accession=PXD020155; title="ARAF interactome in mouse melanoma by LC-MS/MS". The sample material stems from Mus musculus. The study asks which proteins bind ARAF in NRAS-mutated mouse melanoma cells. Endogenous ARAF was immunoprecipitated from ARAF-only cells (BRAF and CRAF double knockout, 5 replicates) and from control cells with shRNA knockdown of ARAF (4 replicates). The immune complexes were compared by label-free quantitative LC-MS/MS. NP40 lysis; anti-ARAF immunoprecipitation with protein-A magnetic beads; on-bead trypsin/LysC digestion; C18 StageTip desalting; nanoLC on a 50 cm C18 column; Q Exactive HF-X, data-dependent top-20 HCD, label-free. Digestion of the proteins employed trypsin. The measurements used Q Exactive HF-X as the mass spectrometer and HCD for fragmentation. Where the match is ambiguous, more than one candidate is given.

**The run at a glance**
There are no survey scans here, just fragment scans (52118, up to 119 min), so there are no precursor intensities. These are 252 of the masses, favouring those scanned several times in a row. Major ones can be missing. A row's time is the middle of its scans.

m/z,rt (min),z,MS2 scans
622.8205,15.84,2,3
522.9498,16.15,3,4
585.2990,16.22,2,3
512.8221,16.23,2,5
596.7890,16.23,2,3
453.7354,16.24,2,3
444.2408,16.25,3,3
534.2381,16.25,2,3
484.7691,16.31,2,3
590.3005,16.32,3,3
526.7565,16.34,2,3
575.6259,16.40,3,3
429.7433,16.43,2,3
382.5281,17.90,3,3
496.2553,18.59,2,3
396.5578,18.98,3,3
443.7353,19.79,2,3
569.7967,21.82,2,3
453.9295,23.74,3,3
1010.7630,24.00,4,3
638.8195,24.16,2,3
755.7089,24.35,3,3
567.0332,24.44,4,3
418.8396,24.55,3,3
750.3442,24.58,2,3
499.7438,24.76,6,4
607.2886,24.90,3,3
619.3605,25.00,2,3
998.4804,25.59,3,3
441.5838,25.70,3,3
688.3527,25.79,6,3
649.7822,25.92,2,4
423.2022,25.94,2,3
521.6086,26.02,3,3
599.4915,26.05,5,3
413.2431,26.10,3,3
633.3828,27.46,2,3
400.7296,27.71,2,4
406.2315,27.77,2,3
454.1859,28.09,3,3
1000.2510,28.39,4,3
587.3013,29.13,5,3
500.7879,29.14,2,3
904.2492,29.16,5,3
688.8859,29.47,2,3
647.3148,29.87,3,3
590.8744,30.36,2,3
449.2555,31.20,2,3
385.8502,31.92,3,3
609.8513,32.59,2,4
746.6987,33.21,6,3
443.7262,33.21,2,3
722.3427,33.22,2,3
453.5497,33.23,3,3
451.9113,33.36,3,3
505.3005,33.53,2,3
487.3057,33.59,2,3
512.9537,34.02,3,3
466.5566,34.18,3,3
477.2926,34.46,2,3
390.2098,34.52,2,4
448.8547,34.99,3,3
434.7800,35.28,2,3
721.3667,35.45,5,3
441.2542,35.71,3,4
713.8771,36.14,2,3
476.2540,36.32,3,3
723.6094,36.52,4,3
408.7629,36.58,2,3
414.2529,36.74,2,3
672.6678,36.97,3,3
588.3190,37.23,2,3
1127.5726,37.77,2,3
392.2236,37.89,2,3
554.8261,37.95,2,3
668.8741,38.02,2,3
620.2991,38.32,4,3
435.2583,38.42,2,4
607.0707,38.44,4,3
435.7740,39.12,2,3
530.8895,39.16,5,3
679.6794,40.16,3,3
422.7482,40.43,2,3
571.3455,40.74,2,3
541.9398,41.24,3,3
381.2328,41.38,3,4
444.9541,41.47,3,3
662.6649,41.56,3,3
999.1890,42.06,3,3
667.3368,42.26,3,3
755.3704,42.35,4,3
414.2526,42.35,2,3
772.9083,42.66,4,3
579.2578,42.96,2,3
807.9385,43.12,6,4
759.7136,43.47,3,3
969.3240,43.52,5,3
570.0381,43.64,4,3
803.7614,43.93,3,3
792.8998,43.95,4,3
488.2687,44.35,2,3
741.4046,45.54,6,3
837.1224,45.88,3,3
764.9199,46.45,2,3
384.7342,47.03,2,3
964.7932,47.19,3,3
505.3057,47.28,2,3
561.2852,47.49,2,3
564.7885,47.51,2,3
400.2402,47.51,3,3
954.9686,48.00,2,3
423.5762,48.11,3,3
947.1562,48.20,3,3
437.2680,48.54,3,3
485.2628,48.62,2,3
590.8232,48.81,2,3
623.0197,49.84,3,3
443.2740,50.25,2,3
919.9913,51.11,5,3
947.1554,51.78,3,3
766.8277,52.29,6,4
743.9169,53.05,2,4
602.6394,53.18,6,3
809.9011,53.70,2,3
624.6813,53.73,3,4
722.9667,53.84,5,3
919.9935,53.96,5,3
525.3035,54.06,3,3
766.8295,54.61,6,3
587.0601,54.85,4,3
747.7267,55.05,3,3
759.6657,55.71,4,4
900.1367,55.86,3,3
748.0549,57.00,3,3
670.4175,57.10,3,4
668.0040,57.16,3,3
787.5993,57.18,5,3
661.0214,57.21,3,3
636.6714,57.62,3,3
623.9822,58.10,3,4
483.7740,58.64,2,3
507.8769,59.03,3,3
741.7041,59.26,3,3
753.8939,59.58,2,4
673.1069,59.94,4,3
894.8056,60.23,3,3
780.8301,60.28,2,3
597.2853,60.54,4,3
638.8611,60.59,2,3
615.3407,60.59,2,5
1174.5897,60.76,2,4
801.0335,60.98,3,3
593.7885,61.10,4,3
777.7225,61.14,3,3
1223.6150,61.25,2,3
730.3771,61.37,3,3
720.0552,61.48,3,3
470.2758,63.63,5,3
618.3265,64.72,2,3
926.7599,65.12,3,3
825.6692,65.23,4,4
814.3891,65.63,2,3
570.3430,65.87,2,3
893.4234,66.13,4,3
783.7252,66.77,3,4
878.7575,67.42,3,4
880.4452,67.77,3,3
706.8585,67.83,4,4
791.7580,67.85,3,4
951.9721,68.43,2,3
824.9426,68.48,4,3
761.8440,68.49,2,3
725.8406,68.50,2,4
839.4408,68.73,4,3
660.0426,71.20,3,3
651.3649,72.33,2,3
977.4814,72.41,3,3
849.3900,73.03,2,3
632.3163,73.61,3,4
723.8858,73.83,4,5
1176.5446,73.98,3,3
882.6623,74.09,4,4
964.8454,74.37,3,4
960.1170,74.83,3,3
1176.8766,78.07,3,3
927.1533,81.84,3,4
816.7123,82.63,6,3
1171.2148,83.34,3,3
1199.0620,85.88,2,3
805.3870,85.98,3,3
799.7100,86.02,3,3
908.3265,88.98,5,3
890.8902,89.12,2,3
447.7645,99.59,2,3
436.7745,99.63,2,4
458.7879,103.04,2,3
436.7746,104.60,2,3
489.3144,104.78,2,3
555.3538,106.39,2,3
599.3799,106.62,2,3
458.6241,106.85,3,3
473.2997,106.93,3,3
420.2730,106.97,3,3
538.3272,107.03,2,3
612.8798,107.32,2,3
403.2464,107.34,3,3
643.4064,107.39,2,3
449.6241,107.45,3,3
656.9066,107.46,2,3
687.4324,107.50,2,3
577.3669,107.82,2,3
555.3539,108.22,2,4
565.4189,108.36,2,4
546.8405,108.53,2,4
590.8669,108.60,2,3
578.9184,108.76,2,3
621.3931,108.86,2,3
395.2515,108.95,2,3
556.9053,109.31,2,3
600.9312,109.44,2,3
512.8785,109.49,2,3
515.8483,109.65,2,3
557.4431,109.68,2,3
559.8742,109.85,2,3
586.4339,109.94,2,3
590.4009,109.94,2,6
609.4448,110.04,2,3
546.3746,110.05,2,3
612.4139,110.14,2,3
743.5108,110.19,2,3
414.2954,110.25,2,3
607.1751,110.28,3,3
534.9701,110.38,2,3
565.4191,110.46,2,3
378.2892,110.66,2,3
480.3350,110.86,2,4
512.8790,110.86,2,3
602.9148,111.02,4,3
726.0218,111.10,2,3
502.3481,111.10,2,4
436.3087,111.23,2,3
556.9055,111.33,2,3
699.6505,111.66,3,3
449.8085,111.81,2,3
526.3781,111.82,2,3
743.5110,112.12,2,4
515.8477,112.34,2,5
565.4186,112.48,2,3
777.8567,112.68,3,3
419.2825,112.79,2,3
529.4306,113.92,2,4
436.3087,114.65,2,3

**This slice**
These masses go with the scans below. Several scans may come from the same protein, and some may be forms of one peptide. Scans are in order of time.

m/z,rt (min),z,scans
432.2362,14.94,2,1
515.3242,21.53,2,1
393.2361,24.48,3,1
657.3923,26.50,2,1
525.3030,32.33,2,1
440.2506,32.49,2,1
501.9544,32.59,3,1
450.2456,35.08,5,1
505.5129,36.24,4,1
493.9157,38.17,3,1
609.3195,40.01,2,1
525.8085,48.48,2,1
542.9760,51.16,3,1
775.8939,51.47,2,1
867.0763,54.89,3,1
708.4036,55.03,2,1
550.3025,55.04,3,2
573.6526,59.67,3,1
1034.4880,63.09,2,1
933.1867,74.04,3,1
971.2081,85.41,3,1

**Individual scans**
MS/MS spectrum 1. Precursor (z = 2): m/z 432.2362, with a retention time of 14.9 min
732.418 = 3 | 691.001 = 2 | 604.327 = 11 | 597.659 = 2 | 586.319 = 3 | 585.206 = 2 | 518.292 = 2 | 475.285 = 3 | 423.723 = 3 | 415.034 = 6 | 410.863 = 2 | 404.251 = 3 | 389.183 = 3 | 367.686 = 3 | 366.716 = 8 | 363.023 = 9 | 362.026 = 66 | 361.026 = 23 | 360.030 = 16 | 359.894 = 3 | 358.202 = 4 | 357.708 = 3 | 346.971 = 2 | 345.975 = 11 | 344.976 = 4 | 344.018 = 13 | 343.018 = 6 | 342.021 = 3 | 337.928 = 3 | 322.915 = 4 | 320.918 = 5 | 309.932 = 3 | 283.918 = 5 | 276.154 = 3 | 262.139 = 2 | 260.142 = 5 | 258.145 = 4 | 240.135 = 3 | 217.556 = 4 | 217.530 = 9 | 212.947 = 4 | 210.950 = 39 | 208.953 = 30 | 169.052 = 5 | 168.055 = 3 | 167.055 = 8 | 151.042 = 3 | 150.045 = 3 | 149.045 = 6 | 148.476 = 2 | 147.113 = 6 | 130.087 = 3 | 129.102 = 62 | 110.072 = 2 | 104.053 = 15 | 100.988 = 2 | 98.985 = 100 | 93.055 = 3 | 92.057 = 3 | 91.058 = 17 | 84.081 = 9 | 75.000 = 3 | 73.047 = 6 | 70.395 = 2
Possible sequences:
  MKEAKEK - highly likely, 90%
Protein: Small ribosomal subunit protein eS6 (Rps6, P62754)
Fragment assignments: 129.102 = y1-H2O, 104.053 = M immonium, 604.327 = y5, 84.081 = K-NH3 immonium, 366.716 = y6²⁺, 147.113 = y1, 260.142 = b2, 258.145 = y2-H2O, 358.202 = y6-NH3²⁺, 276.154 = y2, 404.251 = y3, 357.708 = y6-H2O²⁺, 475.285 = y4, 130.087 = y1-NH3, 586.319 = y5-H2O, 389.183 = b3, 423.723 = p-NH3²⁺, 732.418 = y6

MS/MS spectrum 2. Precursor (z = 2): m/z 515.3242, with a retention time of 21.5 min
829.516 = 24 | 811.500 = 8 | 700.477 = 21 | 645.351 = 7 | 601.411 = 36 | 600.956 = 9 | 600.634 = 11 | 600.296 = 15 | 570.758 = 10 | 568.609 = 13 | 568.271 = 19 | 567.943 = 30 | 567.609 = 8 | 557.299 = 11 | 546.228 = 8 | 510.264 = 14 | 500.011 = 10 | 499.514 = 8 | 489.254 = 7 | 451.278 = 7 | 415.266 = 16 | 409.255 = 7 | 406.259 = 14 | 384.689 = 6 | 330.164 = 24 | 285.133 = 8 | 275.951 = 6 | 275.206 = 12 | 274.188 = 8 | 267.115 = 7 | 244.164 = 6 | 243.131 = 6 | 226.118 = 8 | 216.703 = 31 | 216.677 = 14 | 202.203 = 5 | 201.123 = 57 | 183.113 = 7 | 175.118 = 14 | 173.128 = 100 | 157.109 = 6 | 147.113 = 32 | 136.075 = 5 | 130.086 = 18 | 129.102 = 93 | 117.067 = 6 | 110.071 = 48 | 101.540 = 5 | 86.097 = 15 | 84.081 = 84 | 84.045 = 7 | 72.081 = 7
Possible sequences:
  SLEVGIRKK - almost certain, 99%
Protein: Leydig cell tumor 10 kDa protein homolog (D8Ertd738e, Q8R1F0)
Fragment assignments: 173.128 = a2, 129.102 = y1-H2O, 84.081 = K-NH3 immonium, 201.123 = b2, 601.411 = y5, 147.113 = y1, 829.516 = y7, 330.164 = b3, 700.477 = y6, 130.086 = y1-NH3, 415.266 = y7²⁺, 86.097 = L/I immonium, 406.259 = y7-H2O²⁺, 275.206 = y2, 811.500 = y7-H2O, 84.045 = E-H2O immonium, 183.113 = b2-H2O, 72.081 = V immonium, 243.131 = internal LE

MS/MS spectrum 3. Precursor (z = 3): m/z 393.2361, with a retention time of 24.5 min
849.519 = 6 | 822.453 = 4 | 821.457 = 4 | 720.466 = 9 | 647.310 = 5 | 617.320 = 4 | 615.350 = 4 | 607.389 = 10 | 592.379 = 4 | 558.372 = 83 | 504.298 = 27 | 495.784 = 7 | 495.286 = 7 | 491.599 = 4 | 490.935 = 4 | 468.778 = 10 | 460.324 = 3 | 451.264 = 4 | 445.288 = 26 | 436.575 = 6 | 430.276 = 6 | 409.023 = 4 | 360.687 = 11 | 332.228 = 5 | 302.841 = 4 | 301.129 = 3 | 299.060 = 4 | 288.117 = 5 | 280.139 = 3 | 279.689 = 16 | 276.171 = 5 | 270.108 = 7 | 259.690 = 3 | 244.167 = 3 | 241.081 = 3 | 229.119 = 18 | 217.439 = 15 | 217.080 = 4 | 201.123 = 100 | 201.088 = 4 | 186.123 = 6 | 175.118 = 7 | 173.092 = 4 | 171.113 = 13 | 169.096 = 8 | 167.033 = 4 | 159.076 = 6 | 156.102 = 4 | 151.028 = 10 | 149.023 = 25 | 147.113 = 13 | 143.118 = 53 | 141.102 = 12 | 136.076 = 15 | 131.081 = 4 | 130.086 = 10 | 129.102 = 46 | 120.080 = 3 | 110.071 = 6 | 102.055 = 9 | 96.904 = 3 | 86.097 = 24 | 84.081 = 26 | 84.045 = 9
Possible sequences:
  AVASEIFKGKK - almost certain, 99%
Protein: Unconventional myosin-Ic (Myo1c, Q9WTI7)
Fragment assignments: 143.118 = a2, 129.102 = y1-H2O, 504.298 = y9²⁺, 84.081 = K-NH3 immonium, 86.097 = L/I immonium, 147.113 = y1, 171.113 = b2, 130.086 = y1-NH3, 607.389 = y5, 468.778 = y8²⁺, 102.055 = E immonium, 84.045 = E-H2O immonium, 495.784 = y9-NH3²⁺, 270.108 = internal ASE-H2O, 849.519 = y7, 332.228 = y3, 288.117 = internal ASE, 460.324 = y4, 120.080 = F immonium

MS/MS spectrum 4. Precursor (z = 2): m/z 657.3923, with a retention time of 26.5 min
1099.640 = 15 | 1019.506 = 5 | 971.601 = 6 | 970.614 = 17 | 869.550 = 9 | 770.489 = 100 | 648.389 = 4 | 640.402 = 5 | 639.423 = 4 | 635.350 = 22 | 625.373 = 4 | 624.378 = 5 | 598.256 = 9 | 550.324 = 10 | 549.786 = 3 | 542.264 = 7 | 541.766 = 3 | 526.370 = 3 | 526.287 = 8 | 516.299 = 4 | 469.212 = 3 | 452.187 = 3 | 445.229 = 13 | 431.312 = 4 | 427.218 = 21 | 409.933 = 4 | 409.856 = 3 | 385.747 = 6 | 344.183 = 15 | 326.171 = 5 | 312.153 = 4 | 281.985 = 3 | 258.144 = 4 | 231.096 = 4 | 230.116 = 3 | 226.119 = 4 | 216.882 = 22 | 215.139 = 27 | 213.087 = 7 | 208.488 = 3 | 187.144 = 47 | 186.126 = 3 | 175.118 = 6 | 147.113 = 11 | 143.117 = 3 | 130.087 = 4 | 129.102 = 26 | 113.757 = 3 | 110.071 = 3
Possible sequences:
  TLETVPLERKK - almost certain, 99%
Protein: Heterogeneous nuclear ribonucleoproteins A2/B1 (Hnrnpa2b1, O88569)
Fragment assignments: 770.489 = y6, 187.144 = a2, 215.139 = b2, 129.102 = y1-H2O, 427.218 = b4-H2O, 970.614 = y8, 344.183 = b3, 1099.640 = y9, 445.229 = b4, 147.113 = y1, 550.324 = y9²⁺, 869.550 = y7, 526.287 = b5-H2O, 213.087 = internal ET-H2O, 385.747 = y6²⁺, 326.171 = b3-H2O, 431.312 = y3, 231.096 = internal ET, 648.389 = p-H2O²⁺, 130.087 = y1-NH3

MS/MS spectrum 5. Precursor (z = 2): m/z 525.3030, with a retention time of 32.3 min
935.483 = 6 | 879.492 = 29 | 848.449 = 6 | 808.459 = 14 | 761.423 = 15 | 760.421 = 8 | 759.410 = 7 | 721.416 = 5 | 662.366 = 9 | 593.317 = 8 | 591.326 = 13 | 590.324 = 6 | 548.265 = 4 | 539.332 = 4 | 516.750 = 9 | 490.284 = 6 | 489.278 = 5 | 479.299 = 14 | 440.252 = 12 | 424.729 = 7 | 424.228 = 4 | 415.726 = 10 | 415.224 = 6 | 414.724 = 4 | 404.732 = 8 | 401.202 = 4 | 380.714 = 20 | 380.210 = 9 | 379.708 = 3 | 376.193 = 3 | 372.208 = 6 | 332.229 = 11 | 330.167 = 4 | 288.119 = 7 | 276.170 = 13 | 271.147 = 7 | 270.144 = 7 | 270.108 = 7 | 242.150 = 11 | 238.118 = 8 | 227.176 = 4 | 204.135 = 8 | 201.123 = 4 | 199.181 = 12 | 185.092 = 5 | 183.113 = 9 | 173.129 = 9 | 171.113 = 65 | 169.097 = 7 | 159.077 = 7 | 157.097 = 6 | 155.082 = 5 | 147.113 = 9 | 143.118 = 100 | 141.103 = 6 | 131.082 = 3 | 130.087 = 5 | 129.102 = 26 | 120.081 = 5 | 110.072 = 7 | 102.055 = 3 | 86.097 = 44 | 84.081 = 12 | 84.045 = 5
Relative to scan 3, this peptide measures about 128.10 Da lighter. Shared peaks include scan 3's b2 and y1. Moved by the same mass, divided by the ion's charge: scan 3's y3 to 204.135 (y2 here), y4 to 332.229 (y3 here), y5 to 479.299 (y4 here), y7 to 721.416 (y6 here), y8²⁺ to 404.732 (y7²⁺ here).
Possible sequences:
  AVASEIFKGK - almost certain, 99%
Protein: Unconventional myosin-Ic (Myo1c, Q9WTI7)
Fragment assignments: 143.118 = a2, 171.113 = b2, 86.097 = L/I immonium, 879.492 = y8, 129.102 = y1-H2O, 479.299 = y4, 808.459 = y7, 276.170 = internal FK, 440.252 = y8²⁺, 84.081 = K-NH3 immonium, 242.150 = b3, 332.229 = y3, 147.113 = y1, 404.732 = y7²⁺, 204.135 = y2, 288.119 = internal ASE, 159.077 = internal AS, 270.108 = internal ASE-H2O, 415.224 = b8-NH3²⁺, 721.416 = y6, 84.045 = E-H2O immonium, 120.081 = F immonium, 130.087 = y1-NH3, 401.202 = internal ASEI, 330.167 = internal SEI, 131.082 = internal AS-CO, 102.055 = E immonium

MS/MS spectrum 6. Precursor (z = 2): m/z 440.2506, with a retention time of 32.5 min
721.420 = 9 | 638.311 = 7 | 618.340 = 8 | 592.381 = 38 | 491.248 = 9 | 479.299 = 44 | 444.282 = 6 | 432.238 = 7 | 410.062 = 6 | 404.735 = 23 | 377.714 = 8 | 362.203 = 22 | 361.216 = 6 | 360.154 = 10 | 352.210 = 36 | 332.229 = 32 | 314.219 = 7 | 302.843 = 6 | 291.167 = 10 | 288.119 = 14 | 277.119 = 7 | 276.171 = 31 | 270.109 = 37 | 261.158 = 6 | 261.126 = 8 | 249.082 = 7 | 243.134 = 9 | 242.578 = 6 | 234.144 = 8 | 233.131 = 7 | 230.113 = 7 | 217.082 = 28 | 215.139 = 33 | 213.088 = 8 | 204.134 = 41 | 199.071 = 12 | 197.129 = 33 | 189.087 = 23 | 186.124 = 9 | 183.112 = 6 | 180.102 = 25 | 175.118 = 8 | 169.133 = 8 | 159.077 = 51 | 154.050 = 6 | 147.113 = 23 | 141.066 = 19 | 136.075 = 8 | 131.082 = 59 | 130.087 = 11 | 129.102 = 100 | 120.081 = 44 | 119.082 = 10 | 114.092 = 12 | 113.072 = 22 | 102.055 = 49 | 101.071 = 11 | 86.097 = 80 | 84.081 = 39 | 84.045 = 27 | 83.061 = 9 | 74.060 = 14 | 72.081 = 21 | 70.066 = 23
Against scan 5, this peptide measures about 170.10 Da lighter. Recurring here: scan 5's y1, y2, y3, y4, y6 and y7²⁺.
Possible sequences:
  ASEIFKGK - almost certain, 98%
Protein: Unconventional myosin-Ic (Myo1c, Q9WTI7) (or a close relative)
Fragment assignments: 129.102 = y1-H2O, 86.097 = L/I immonium, 131.082 = a2, 159.077 = b2, 102.055 = E immonium, 479.299 = y4, 120.081 = F immonium, 204.134 = y2, 84.081 = K-NH3 immonium, 592.381 = y5, 270.109 = b3-H2O, 352.210 = y6-H2O²⁺, 215.139 = internal EI-CO, 332.229 = y3, 276.171 = internal FK, 217.082 = internal SE, 84.045 = E-H2O immonium, 404.735 = y7²⁺, 189.087 = internal SE-CO, 147.113 = y1, 141.066 = b2-H2O, 288.119 = b3, 199.071 = internal SE-H2O, 130.087 = y1-NH3, 186.124 = y2-H2O, 721.420 = y6, 243.134 = internal EI, 314.219 = y3-H2O, 361.216 = y6²⁺, 261.158 = internal IF

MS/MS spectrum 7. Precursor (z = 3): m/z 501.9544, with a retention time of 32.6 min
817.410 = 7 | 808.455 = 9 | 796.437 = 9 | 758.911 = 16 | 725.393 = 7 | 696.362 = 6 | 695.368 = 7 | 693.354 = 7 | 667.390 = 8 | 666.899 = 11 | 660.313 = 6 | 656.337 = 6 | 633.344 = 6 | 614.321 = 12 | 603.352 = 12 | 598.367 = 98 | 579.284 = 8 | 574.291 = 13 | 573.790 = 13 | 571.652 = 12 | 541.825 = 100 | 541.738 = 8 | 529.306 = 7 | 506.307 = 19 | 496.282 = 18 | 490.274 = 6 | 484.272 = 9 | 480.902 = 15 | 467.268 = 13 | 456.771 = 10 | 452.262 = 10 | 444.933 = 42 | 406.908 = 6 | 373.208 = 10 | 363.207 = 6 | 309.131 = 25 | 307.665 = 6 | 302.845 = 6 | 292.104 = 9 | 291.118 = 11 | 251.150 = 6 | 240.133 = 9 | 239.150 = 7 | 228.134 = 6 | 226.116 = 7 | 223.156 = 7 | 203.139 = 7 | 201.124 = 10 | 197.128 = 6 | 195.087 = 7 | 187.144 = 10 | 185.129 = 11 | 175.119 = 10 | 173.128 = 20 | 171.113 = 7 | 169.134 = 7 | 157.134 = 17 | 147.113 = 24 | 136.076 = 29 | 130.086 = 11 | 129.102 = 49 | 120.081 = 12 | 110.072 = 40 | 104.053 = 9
Possible sequences:
  NGHLAVVAPRLNSR - highly likely, 90%
Protein: Unconventional myosin-Ic (Myo1c, Q9WTI7)
Fragment assignments: 541.825 = y10²⁺, 598.367 = y11²⁺, 444.933 = y12³⁺, 110.072 = H immonium, 309.131 = b3, 506.307 = y9²⁺, 496.282 = p-NH3³⁺, 157.134 = internal LA-CO, 185.129 = internal LA, 291.118 = b3-H2O, 666.899 = y12²⁺, 175.119 = y1, 456.771 = y8²⁺, 292.104 = b3-NH3, 796.437 = y7-NH3, 171.113 = internal AV, 195.087 = internal GH, 223.156 = internal HL-CO, 251.150 = internal HL, 228.134 = internal LN, 363.207 = y6-NH3²⁺

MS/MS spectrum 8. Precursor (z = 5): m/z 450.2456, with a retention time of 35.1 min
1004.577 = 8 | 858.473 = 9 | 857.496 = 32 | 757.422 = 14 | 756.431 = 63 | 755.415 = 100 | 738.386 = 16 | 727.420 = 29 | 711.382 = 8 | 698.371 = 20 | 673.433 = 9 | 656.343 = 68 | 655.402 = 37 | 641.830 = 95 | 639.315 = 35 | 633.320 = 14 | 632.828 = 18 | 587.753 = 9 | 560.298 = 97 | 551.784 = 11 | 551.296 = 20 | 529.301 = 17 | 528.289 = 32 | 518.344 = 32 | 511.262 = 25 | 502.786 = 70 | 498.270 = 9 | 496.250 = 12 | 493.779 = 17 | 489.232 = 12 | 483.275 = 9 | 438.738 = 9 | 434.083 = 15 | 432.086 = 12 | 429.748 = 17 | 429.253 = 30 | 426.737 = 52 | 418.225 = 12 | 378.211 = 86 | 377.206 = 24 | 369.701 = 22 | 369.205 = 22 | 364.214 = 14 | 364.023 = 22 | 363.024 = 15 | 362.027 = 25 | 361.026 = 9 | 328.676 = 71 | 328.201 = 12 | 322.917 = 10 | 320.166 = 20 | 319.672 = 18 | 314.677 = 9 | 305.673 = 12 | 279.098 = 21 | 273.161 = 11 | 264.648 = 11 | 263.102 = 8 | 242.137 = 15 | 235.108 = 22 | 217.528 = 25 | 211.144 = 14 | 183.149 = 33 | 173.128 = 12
Possible sequences:
  (+42.01)-SKRNQVSYVRPAEPAFLSR - about even, 60%
Protein: Uncharacterized protein KIAA1143 homolog (Q8K039), if the peptide is right
Fragment assignments: 755.415 = b6, 378.211 = b6²⁺, 328.676 = b5²⁺, 656.343 = b5, 639.315 = b5-NH3, 528.289 = b4, 727.420 = a6, 511.262 = b4-NH3, 369.205 = b6-H2O²⁺, 369.701 = b6-NH3²⁺, 320.166 = b5-NH3²⁺, 319.672 = b5-H2O²⁺, 738.386 = b6-NH3, 264.648 = b4²⁺, 498.270 = y13³⁺

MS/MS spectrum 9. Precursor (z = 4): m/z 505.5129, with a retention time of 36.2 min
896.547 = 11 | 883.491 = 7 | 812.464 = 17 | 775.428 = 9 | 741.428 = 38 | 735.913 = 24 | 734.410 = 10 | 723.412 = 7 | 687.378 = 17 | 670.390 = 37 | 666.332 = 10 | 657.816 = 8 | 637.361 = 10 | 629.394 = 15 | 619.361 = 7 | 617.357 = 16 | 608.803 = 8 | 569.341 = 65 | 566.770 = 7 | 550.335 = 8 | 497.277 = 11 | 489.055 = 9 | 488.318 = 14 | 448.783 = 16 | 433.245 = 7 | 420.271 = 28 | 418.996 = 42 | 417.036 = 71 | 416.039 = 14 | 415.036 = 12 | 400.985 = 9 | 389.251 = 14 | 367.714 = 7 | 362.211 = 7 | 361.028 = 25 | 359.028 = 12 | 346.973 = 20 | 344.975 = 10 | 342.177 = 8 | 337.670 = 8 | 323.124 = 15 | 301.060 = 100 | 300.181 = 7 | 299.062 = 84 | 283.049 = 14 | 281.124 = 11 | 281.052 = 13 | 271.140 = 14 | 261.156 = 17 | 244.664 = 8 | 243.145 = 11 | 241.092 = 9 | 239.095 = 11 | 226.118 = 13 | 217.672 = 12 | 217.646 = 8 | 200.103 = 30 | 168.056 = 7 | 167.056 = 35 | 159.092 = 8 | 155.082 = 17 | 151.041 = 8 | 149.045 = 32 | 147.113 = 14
Possible sequences:
  (+42.01)-THFNKGPSYGLSAEVKNK - highly likely, 90%
Protein: Calponin-3 (Cnn3, Q9DAW9)
Fragment assignments: 670.390 = y6-H2O, 261.156 = y2, 617.357 = y5, 389.251 = y3, 488.318 = y4, 147.113 = y1, 243.145 = y2-H2O, 281.124 = b2, 775.428 = y7, 244.664 = y4²⁺, 657.816 = b12-NH3²⁺, 300.181 = y5-H2O²⁺
Probably co-isolated: GAAAATPSLPR (2+), giving 200.103 = b3, 271.140 = b4, 342.177 = b5, 569.341 = y5, 741.428 = y7, 812.464 = y8

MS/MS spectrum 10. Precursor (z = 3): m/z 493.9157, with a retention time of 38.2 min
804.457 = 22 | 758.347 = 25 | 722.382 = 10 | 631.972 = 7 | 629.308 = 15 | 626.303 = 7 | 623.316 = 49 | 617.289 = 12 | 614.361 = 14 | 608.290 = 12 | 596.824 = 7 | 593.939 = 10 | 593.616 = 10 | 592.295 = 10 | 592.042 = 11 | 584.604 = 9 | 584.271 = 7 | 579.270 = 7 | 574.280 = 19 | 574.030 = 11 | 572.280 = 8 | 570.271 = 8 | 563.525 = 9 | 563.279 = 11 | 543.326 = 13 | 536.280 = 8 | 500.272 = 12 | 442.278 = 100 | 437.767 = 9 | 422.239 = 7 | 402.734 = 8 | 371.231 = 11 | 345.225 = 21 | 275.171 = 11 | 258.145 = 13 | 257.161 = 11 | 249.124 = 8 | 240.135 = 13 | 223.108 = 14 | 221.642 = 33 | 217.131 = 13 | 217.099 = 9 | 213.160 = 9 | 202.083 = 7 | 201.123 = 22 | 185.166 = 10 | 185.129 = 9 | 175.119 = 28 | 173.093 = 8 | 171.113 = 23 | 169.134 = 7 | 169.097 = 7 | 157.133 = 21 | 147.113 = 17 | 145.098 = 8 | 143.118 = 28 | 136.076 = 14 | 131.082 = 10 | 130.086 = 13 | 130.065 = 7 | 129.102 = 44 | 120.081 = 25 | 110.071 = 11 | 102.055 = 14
Possible sequences:
  KELEEEVSNFQK - almost certain, 99%
Protein: Septin-11 (Septin11, Q8C1B7)
Fragment assignments: 623.316 = y5, 129.102 = y1-H2O, 758.347 = b6, 120.081 = F immonium, 147.113 = y1, 629.308 = b5, 102.055 = E immonium, 258.145 = b2, 130.086 = y1-NH3, 240.135 = b2-H2O, 500.272 = b4, 257.161 = y2-H2O, 275.171 = y2, 371.231 = b3, 722.382 = y6, 536.280 = y4, 422.239 = y3

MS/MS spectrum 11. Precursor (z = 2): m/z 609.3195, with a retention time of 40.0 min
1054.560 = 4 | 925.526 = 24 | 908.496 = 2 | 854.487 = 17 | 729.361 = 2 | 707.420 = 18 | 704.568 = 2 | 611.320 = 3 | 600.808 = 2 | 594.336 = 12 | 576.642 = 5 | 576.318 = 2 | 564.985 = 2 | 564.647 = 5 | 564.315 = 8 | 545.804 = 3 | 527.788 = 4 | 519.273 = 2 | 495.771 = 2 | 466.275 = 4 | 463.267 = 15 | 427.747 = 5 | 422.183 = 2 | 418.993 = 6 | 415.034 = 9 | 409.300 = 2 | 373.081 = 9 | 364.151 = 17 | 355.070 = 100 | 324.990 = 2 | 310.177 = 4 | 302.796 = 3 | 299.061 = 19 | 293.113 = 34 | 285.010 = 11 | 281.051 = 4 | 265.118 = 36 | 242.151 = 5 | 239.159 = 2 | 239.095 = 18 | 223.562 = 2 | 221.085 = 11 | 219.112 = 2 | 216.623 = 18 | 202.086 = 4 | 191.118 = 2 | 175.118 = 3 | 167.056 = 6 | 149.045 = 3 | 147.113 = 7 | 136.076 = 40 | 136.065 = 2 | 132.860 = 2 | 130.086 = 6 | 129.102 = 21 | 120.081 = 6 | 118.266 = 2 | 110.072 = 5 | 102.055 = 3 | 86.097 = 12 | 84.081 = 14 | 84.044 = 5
Possible sequences:
  YEAFLQRYK - almost certain, 99%
Protein: Unconventional myosin-Ic (Myo1c, Q9WTI7)
Fragment assignments: 136.076 = Y immonium, 265.118 = a2, 293.113 = b2, 925.526 = y7, 129.102 = y1-H2O, 707.420 = y5, 854.487 = y6, 364.151 = b3, 463.267 = y7²⁺, 84.081 = K-NH3 immonium, 86.097 = L/I immonium, 594.336 = y4, 147.113 = y1, 120.081 = F immonium, 130.086 = y1-NH3, 84.044 = E-H2O immonium, 427.747 = y6²⁺, 242.151 = internal LQ, 527.788 = y8²⁺, 466.275 = y3, 1054.560 = y8, 310.177 = y2, 102.055 = E immonium, 908.496 = y7-NH3, 600.808 = p-NH3²⁺, 519.273 = y8-NH3²⁺, 219.112 = internal AF, 191.118 = internal AF-CO

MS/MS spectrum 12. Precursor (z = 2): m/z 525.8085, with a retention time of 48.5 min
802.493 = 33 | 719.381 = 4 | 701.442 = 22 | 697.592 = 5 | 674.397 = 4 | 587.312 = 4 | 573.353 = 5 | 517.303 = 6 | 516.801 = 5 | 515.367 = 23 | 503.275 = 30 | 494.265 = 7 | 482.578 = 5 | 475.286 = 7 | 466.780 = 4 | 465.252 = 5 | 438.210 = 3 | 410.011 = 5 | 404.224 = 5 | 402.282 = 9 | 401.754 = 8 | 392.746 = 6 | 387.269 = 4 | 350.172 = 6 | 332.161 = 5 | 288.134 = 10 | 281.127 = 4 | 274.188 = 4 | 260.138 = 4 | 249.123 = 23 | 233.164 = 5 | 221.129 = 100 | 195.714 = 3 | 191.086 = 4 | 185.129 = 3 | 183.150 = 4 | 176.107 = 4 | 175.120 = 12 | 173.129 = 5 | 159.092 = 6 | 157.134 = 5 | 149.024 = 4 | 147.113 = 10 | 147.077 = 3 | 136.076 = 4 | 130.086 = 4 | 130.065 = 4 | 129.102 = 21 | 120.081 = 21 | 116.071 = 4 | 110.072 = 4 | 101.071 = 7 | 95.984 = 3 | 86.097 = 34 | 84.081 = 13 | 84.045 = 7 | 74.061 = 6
Possible sequences:
  TFTWLVRK - almost certain, 99%
Protein: Unconventional myosin-Ic (Myo1c, Q9WTI7)
Fragment assignments: 221.129 = a2, 86.097 = L/I immonium, 802.493 = y6, 515.367 = y4, 249.123 = b2, 701.442 = y5, 120.081 = F immonium, 129.102 = y1-H2O, 84.081 = K-NH3 immonium, 147.113 = y1, 288.134 = internal TW, 402.282 = y3, 401.754 = y6²⁺, 475.286 = y7²⁺, 74.061 = a1, 392.746 = y6-H2O²⁺, 159.092 = W immonium, 517.303 = p-H2O²⁺ M+1, 350.172 = b3, 516.801 = p-H2O²⁺, 332.161 = b3-H2O, 130.086 = y1-NH3, 260.138 = internal TW-CO

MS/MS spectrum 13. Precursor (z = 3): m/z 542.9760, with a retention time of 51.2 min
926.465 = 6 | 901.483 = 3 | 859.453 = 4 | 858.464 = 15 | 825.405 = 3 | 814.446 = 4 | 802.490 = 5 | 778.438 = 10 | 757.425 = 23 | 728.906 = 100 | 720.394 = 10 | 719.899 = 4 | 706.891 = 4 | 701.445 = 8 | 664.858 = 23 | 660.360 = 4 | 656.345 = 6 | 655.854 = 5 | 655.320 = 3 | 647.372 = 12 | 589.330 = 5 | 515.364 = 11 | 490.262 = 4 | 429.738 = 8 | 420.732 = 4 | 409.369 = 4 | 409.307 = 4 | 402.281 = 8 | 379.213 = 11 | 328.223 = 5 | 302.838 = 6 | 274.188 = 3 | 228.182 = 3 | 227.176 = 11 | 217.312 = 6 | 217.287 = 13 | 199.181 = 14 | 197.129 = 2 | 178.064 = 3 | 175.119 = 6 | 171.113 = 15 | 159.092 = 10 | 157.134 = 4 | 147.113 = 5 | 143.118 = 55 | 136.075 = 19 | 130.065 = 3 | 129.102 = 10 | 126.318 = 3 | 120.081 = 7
Against scan 12, the neutral mass is about 576.30 Da heavier. Recurring here: that scan's y1, y3, y4, y5 and y6. Shifted by that mass: scan 12's b3 to 926.465 (b8 here).
Possible sequences:
  AVYSRTFTWLVRK - almost certain, 99%
Protein: Unconventional myosin-Ic (Myo1c, Q9WTI7)
Fragment assignments: 728.906 = y11²⁺, 143.118 = a2, 136.075 = Y immonium, 171.113 = b2, 647.372 = y10²⁺, 515.364 = y4, 778.438 = y12²⁺, 159.092 = W immonium, 129.102 = y1-H2O, 720.394 = y11-NH3²⁺, 402.281 = y3, 701.445 = y5, 120.081 = F immonium, 926.465 = b8, 802.490 = y6, 147.113 = y1, 719.899 = y11-H2O²⁺

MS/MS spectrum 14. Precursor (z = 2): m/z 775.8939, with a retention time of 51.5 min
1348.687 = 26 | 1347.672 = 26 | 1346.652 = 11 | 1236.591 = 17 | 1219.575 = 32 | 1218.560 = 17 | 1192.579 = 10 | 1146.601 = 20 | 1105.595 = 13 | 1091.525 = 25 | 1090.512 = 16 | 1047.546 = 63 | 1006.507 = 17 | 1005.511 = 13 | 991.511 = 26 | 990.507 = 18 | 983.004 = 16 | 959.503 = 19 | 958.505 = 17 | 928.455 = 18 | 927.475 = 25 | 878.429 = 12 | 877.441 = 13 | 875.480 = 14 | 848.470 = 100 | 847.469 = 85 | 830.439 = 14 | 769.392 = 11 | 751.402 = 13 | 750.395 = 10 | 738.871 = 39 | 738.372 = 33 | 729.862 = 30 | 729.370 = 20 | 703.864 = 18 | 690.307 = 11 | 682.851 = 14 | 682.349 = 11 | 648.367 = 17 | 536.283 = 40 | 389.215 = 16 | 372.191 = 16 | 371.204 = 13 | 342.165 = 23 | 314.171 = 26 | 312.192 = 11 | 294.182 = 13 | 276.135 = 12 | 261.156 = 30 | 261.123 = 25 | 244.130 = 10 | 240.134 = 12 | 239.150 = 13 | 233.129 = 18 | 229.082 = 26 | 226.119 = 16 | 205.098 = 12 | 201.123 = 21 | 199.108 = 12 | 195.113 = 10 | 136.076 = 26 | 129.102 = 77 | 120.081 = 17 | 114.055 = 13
Possible sequences:
  GSPYVGDQVTLTTGR - highly likely, 90%
Protein: Dihydrolipoamide S-succinyltransferase (Dlst, A0A1Y7VN44)
Fragment assignments: 1047.546 = y10, 738.871 = y14-NH3²⁺, 738.372 = y14-H2O²⁺, 136.076 = Y immonium, 1146.601 = y11, 703.864 = y13²⁺, 990.507 = y9, 648.367 = y6, 875.480 = y8

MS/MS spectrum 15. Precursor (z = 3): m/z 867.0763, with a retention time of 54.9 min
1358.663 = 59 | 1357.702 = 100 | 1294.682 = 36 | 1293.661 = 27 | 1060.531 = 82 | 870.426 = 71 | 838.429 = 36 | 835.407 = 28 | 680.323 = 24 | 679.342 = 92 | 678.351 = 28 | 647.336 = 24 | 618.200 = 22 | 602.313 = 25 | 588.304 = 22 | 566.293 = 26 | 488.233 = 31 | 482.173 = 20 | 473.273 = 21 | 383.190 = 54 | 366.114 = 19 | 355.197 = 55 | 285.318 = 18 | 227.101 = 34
Possible sequences:
  SDQEGTELPEGVPEAPGIDKAQM(+15.99)GK - about even, 60%
Protein: DNA-directed RNA polymerase I subunit RPA1 (Polr1a, O35134), if the peptide is right
Fragment assignments: 1357.702 = y13, 679.342 = y13²⁺, 1060.531 = y10, 870.426 = y17²⁺, 383.190 = internal PEGV, 838.429 = y17-CH4SO²⁺, 227.101 = internal PE, 678.351 = y6, 566.293 = y11²⁺, 647.336 = y13-CH4SO²⁺

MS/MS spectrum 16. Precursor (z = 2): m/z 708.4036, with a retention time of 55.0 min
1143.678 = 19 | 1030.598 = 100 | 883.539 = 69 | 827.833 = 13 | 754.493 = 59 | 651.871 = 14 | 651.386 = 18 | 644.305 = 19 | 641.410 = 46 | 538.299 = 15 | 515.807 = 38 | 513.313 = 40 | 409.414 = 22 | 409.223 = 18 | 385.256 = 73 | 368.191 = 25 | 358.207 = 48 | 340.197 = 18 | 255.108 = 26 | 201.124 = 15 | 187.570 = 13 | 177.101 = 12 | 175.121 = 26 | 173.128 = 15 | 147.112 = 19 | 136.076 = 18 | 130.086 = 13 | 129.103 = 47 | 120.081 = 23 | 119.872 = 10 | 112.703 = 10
Possible sequences:
  GGTGLFELKQPLR - almost certain, 99%
Protein: DNA-directed RNA polymerase I subunit RPA1 (Polr1a, O35134)
Fragment assignments: 1030.598 = y8, 385.256 = y3, 883.539 = y7, 754.493 = y6, 641.410 = y5, 513.313 = y4, 515.807 = y8²⁺, 175.121 = y1, 255.108 = b4-H2O, 368.191 = b5-H2O, 120.081 = F immonium, 644.305 = b7-H2O, 1143.678 = y9, 651.386 = y11²⁺

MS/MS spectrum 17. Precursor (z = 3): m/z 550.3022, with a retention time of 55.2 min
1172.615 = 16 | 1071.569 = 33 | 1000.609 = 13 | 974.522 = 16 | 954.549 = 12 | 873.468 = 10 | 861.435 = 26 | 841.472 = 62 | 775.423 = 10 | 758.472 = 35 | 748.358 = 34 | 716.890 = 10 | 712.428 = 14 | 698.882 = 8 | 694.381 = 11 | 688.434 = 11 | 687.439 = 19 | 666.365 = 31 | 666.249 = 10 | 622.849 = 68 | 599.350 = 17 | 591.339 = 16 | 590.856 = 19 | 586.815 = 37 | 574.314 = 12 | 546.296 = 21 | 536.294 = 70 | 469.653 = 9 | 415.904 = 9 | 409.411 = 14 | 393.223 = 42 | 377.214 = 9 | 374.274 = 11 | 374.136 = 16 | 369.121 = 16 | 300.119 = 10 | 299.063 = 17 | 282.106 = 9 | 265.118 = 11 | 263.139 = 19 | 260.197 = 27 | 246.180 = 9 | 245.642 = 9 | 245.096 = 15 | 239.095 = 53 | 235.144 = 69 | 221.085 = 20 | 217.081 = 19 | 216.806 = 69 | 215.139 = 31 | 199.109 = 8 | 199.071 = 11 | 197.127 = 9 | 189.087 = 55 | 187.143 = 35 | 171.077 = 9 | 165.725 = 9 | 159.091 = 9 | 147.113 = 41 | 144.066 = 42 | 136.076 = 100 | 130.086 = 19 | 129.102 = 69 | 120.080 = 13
Possible sequences:
  VYTITPLLSDNREK - almost certain, 99%
Protein: Beta-arrestin-2 (Arrb2, Q91YI4)
Fragment assignments: 136.076 = Y immonium, 536.294 = y9²⁺, 235.144 = a2, 129.102 = y1-H2O, 147.113 = y1, 586.815 = y10²⁺, 748.358 = y6, 1071.569 = y9, 861.435 = y7, 546.296 = y4, 263.139 = b2, 130.086 = y1-NH3, 974.522 = y8, 1172.615 = y10, 775.423 = y13²⁺

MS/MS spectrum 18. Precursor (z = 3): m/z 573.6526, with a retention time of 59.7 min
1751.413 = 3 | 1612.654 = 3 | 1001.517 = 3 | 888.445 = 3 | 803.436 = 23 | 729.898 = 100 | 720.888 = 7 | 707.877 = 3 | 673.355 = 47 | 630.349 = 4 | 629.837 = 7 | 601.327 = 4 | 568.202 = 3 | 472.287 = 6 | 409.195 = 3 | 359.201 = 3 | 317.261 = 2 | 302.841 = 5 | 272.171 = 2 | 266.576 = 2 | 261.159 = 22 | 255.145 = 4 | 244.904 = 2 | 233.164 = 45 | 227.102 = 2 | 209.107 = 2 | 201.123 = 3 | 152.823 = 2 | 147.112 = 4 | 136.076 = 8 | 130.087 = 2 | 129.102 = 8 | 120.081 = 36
Possible sequences:
  LFISTRLGTEEISPR - almost certain, 99%
Protein: Unconventional myosin-Ic (Myo1c, Q9WTI7)
Fragment assignments: 729.898 = y13²⁺, 673.355 = y12²⁺, 233.164 = a2, 120.081 = F immonium, 803.436 = y14²⁺, 261.159 = b2, 629.837 = y11²⁺, 720.888 = y13-H2O²⁺, 472.287 = y4, 601.327 = y5, 255.145 = y2-NH3, 201.123 = internal IS, 888.445 = y8, 1001.517 = y9, 359.201 = y3, 272.171 = y2

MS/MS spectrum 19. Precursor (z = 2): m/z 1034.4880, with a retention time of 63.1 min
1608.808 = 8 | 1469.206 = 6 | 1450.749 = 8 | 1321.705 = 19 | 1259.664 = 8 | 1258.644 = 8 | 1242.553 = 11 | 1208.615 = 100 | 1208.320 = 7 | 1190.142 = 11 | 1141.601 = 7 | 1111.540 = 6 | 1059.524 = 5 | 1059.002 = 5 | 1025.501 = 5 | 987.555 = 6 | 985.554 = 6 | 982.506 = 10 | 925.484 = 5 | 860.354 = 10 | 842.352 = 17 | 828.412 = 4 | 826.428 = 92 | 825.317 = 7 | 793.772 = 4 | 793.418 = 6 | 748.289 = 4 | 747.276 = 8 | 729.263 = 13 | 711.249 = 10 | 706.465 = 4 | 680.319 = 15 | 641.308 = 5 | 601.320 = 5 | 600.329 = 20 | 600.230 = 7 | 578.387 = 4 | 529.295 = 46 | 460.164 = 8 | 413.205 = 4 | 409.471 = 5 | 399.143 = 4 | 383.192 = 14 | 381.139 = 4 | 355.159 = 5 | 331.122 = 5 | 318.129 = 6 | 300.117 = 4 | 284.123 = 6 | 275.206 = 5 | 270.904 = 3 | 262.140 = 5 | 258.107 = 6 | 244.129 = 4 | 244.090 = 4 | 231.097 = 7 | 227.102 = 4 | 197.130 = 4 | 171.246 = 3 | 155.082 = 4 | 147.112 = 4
Possible sequences:
  SDQEGTELPEGVPEAPGIDK - almost certain, 99%
Protein: DNA-directed RNA polymerase I subunit RPA1 (Polr1a, O35134)
Fragment assignments: 1208.615 = y12, 826.428 = y8, 529.295 = y5, 600.329 = y6, 1321.705 = y13, 842.352 = b8-H2O, 383.192 = internal PEGV, 729.263 = b7-H2O, 1242.553 = b12, 860.354 = b8, 982.506 = y10, 460.164 = b4, 747.276 = b7, 1450.749 = y14, 1608.808 = y16, 231.097 = internal TE, 600.230 = b6-H2O, 258.107 = internal QE, 284.123 = internal PEG, 262.140 = y2, 1025.501 = p-H2O²⁺, 355.159 = internal EAPG, 331.122 = b3, 925.484 = y9, 227.102 = internal PE, 147.112 = y1, 244.090 = internal DQ, 155.082 = internal PG, 244.129 = y2-H2O

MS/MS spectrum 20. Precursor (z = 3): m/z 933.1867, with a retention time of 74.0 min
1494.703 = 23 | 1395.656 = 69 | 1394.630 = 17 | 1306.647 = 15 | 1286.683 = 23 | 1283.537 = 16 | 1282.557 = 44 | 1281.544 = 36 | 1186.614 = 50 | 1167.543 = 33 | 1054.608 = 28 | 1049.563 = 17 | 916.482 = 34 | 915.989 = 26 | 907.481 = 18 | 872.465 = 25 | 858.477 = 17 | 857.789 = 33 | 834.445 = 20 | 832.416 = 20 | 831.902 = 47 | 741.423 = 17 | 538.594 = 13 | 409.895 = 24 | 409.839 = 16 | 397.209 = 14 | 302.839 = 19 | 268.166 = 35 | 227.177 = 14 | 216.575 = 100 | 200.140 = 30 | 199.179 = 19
Possible sequences:
  IIAKGEELLSPLNLEQAAYARDALAK - about even, 60%
Protein: Unconventional myosin-Ic (Myo1c, Q9WTI7), if the peptide is right
Fragment assignments: 1186.614 = y22²⁺, 857.789 = y24³⁺, 200.140 = y2-H2O, 1054.608 = b10, 915.989 = y17²⁺, 872.465 = y16²⁺, 199.179 = a2, 907.481 = y17-NH3²⁺, 1049.563 = y10, 741.423 = b7, 1306.647 = y12, 227.177 = b2

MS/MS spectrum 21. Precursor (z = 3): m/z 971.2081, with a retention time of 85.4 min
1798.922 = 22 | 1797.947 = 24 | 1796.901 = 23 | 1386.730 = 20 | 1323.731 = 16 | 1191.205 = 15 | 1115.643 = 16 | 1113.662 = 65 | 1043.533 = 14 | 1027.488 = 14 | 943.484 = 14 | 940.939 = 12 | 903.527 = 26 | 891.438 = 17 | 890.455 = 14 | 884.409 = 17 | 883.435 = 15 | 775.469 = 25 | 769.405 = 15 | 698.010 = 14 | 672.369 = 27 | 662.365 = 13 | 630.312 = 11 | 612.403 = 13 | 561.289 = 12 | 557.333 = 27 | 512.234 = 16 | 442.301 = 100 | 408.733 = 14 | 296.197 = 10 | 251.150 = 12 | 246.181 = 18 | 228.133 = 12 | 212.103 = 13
Possible sequences:
  LGTEEISPRVLQSLGSEPIQYAVPVVK via the M+2 peak - highly likely, 90%
Protein: Unconventional myosin-Ic (Myo1c, Q9WTI7)
Fragment assignments: 442.301 = y4, 1113.662 = y10, 672.369 = internal PIQYAV, 557.333 = y10²⁺, 903.527 = y8, 775.469 = y7, 246.181 = y2, 1323.731 = b12, 512.234 = b5-H2O, 890.455 = b17-NH3²⁺, 612.403 = y6, 662.365 = b12²⁺, 296.197 = internal VPV

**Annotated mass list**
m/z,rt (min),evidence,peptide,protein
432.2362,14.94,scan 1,MKEAKEK,Rps6
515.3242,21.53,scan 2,SLEVGIRKK,D8Ertd738e
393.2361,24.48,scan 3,AVASEIFKGKK,Myo1c
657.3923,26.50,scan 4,TLETVPLERKK,Hnrnpa2b1
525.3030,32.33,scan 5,AVASEIFKGK,Myo1c
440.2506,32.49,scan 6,ASEIFKGK,Myo1c (or a close relative)
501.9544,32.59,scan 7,NGHLAVVAPRLNSR,Myo1c
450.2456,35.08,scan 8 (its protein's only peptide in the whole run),(+42.01)-SKRNQVSYVRPAEPAFLSR (uncertain),"Uncharacterized protein KIAA1143 homolog (Q8K039), if the peptide is right (rests on one peptide)"
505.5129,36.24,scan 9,(+42.01)-THFNKGPSYGLSAEVKNK,Cnn3
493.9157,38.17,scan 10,KELEEEVSNFQK,Septin11
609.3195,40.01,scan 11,YEAFLQRYK,Myo1c
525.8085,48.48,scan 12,TFTWLVRK,Myo1c
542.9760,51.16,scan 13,AVYSRTFTWLVRK,Myo1c
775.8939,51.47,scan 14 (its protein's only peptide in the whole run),GSPYVGDQVTLTTGR,Dlst (rests on one peptide)
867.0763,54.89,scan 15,SDQEGTELPEGVPEAPGIDKAQM(+15.99)GK (uncertain),"Polr1a, if the peptide is right"
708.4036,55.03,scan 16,GGTGLFELKQPLR,Polr1a
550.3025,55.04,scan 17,VYTITPLLSDNREK,Arrb2
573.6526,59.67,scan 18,LFISTRLGTEEISPR,Myo1c
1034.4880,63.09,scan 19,SDQEGTELPEGVPEAPGIDK,Polr1a
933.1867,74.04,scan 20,IIAKGEELLSPLNLEQAAYARDALAK (uncertain),"Myo1c, if the peptide is right"
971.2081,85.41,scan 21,LGTEEISPRVLQSLGSEPIQYAVPVVK via the M+2 peak,Myo1c

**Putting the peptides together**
- Scans 3, 5, 6, 7, 11, 12, 13, 18 and 21: 9 peptides of Unconventional myosin-Ic (Myo1c, Q9WTI7). These scans cover residues 384-396, 668-676, 875-885, 895-927 and 1050-1063 of its 1063 residues. 1 of the peptides could also come from a close relative. Scan 20 may belong here too.
- Scans 16 and 19: 2 peptides of DNA-directed RNA polymerase I subunit RPA1 (Polr1a, O35134). These scans cover residues 235-254 and 1705-1717 of its 1717 residues. Scan 15 may belong here too.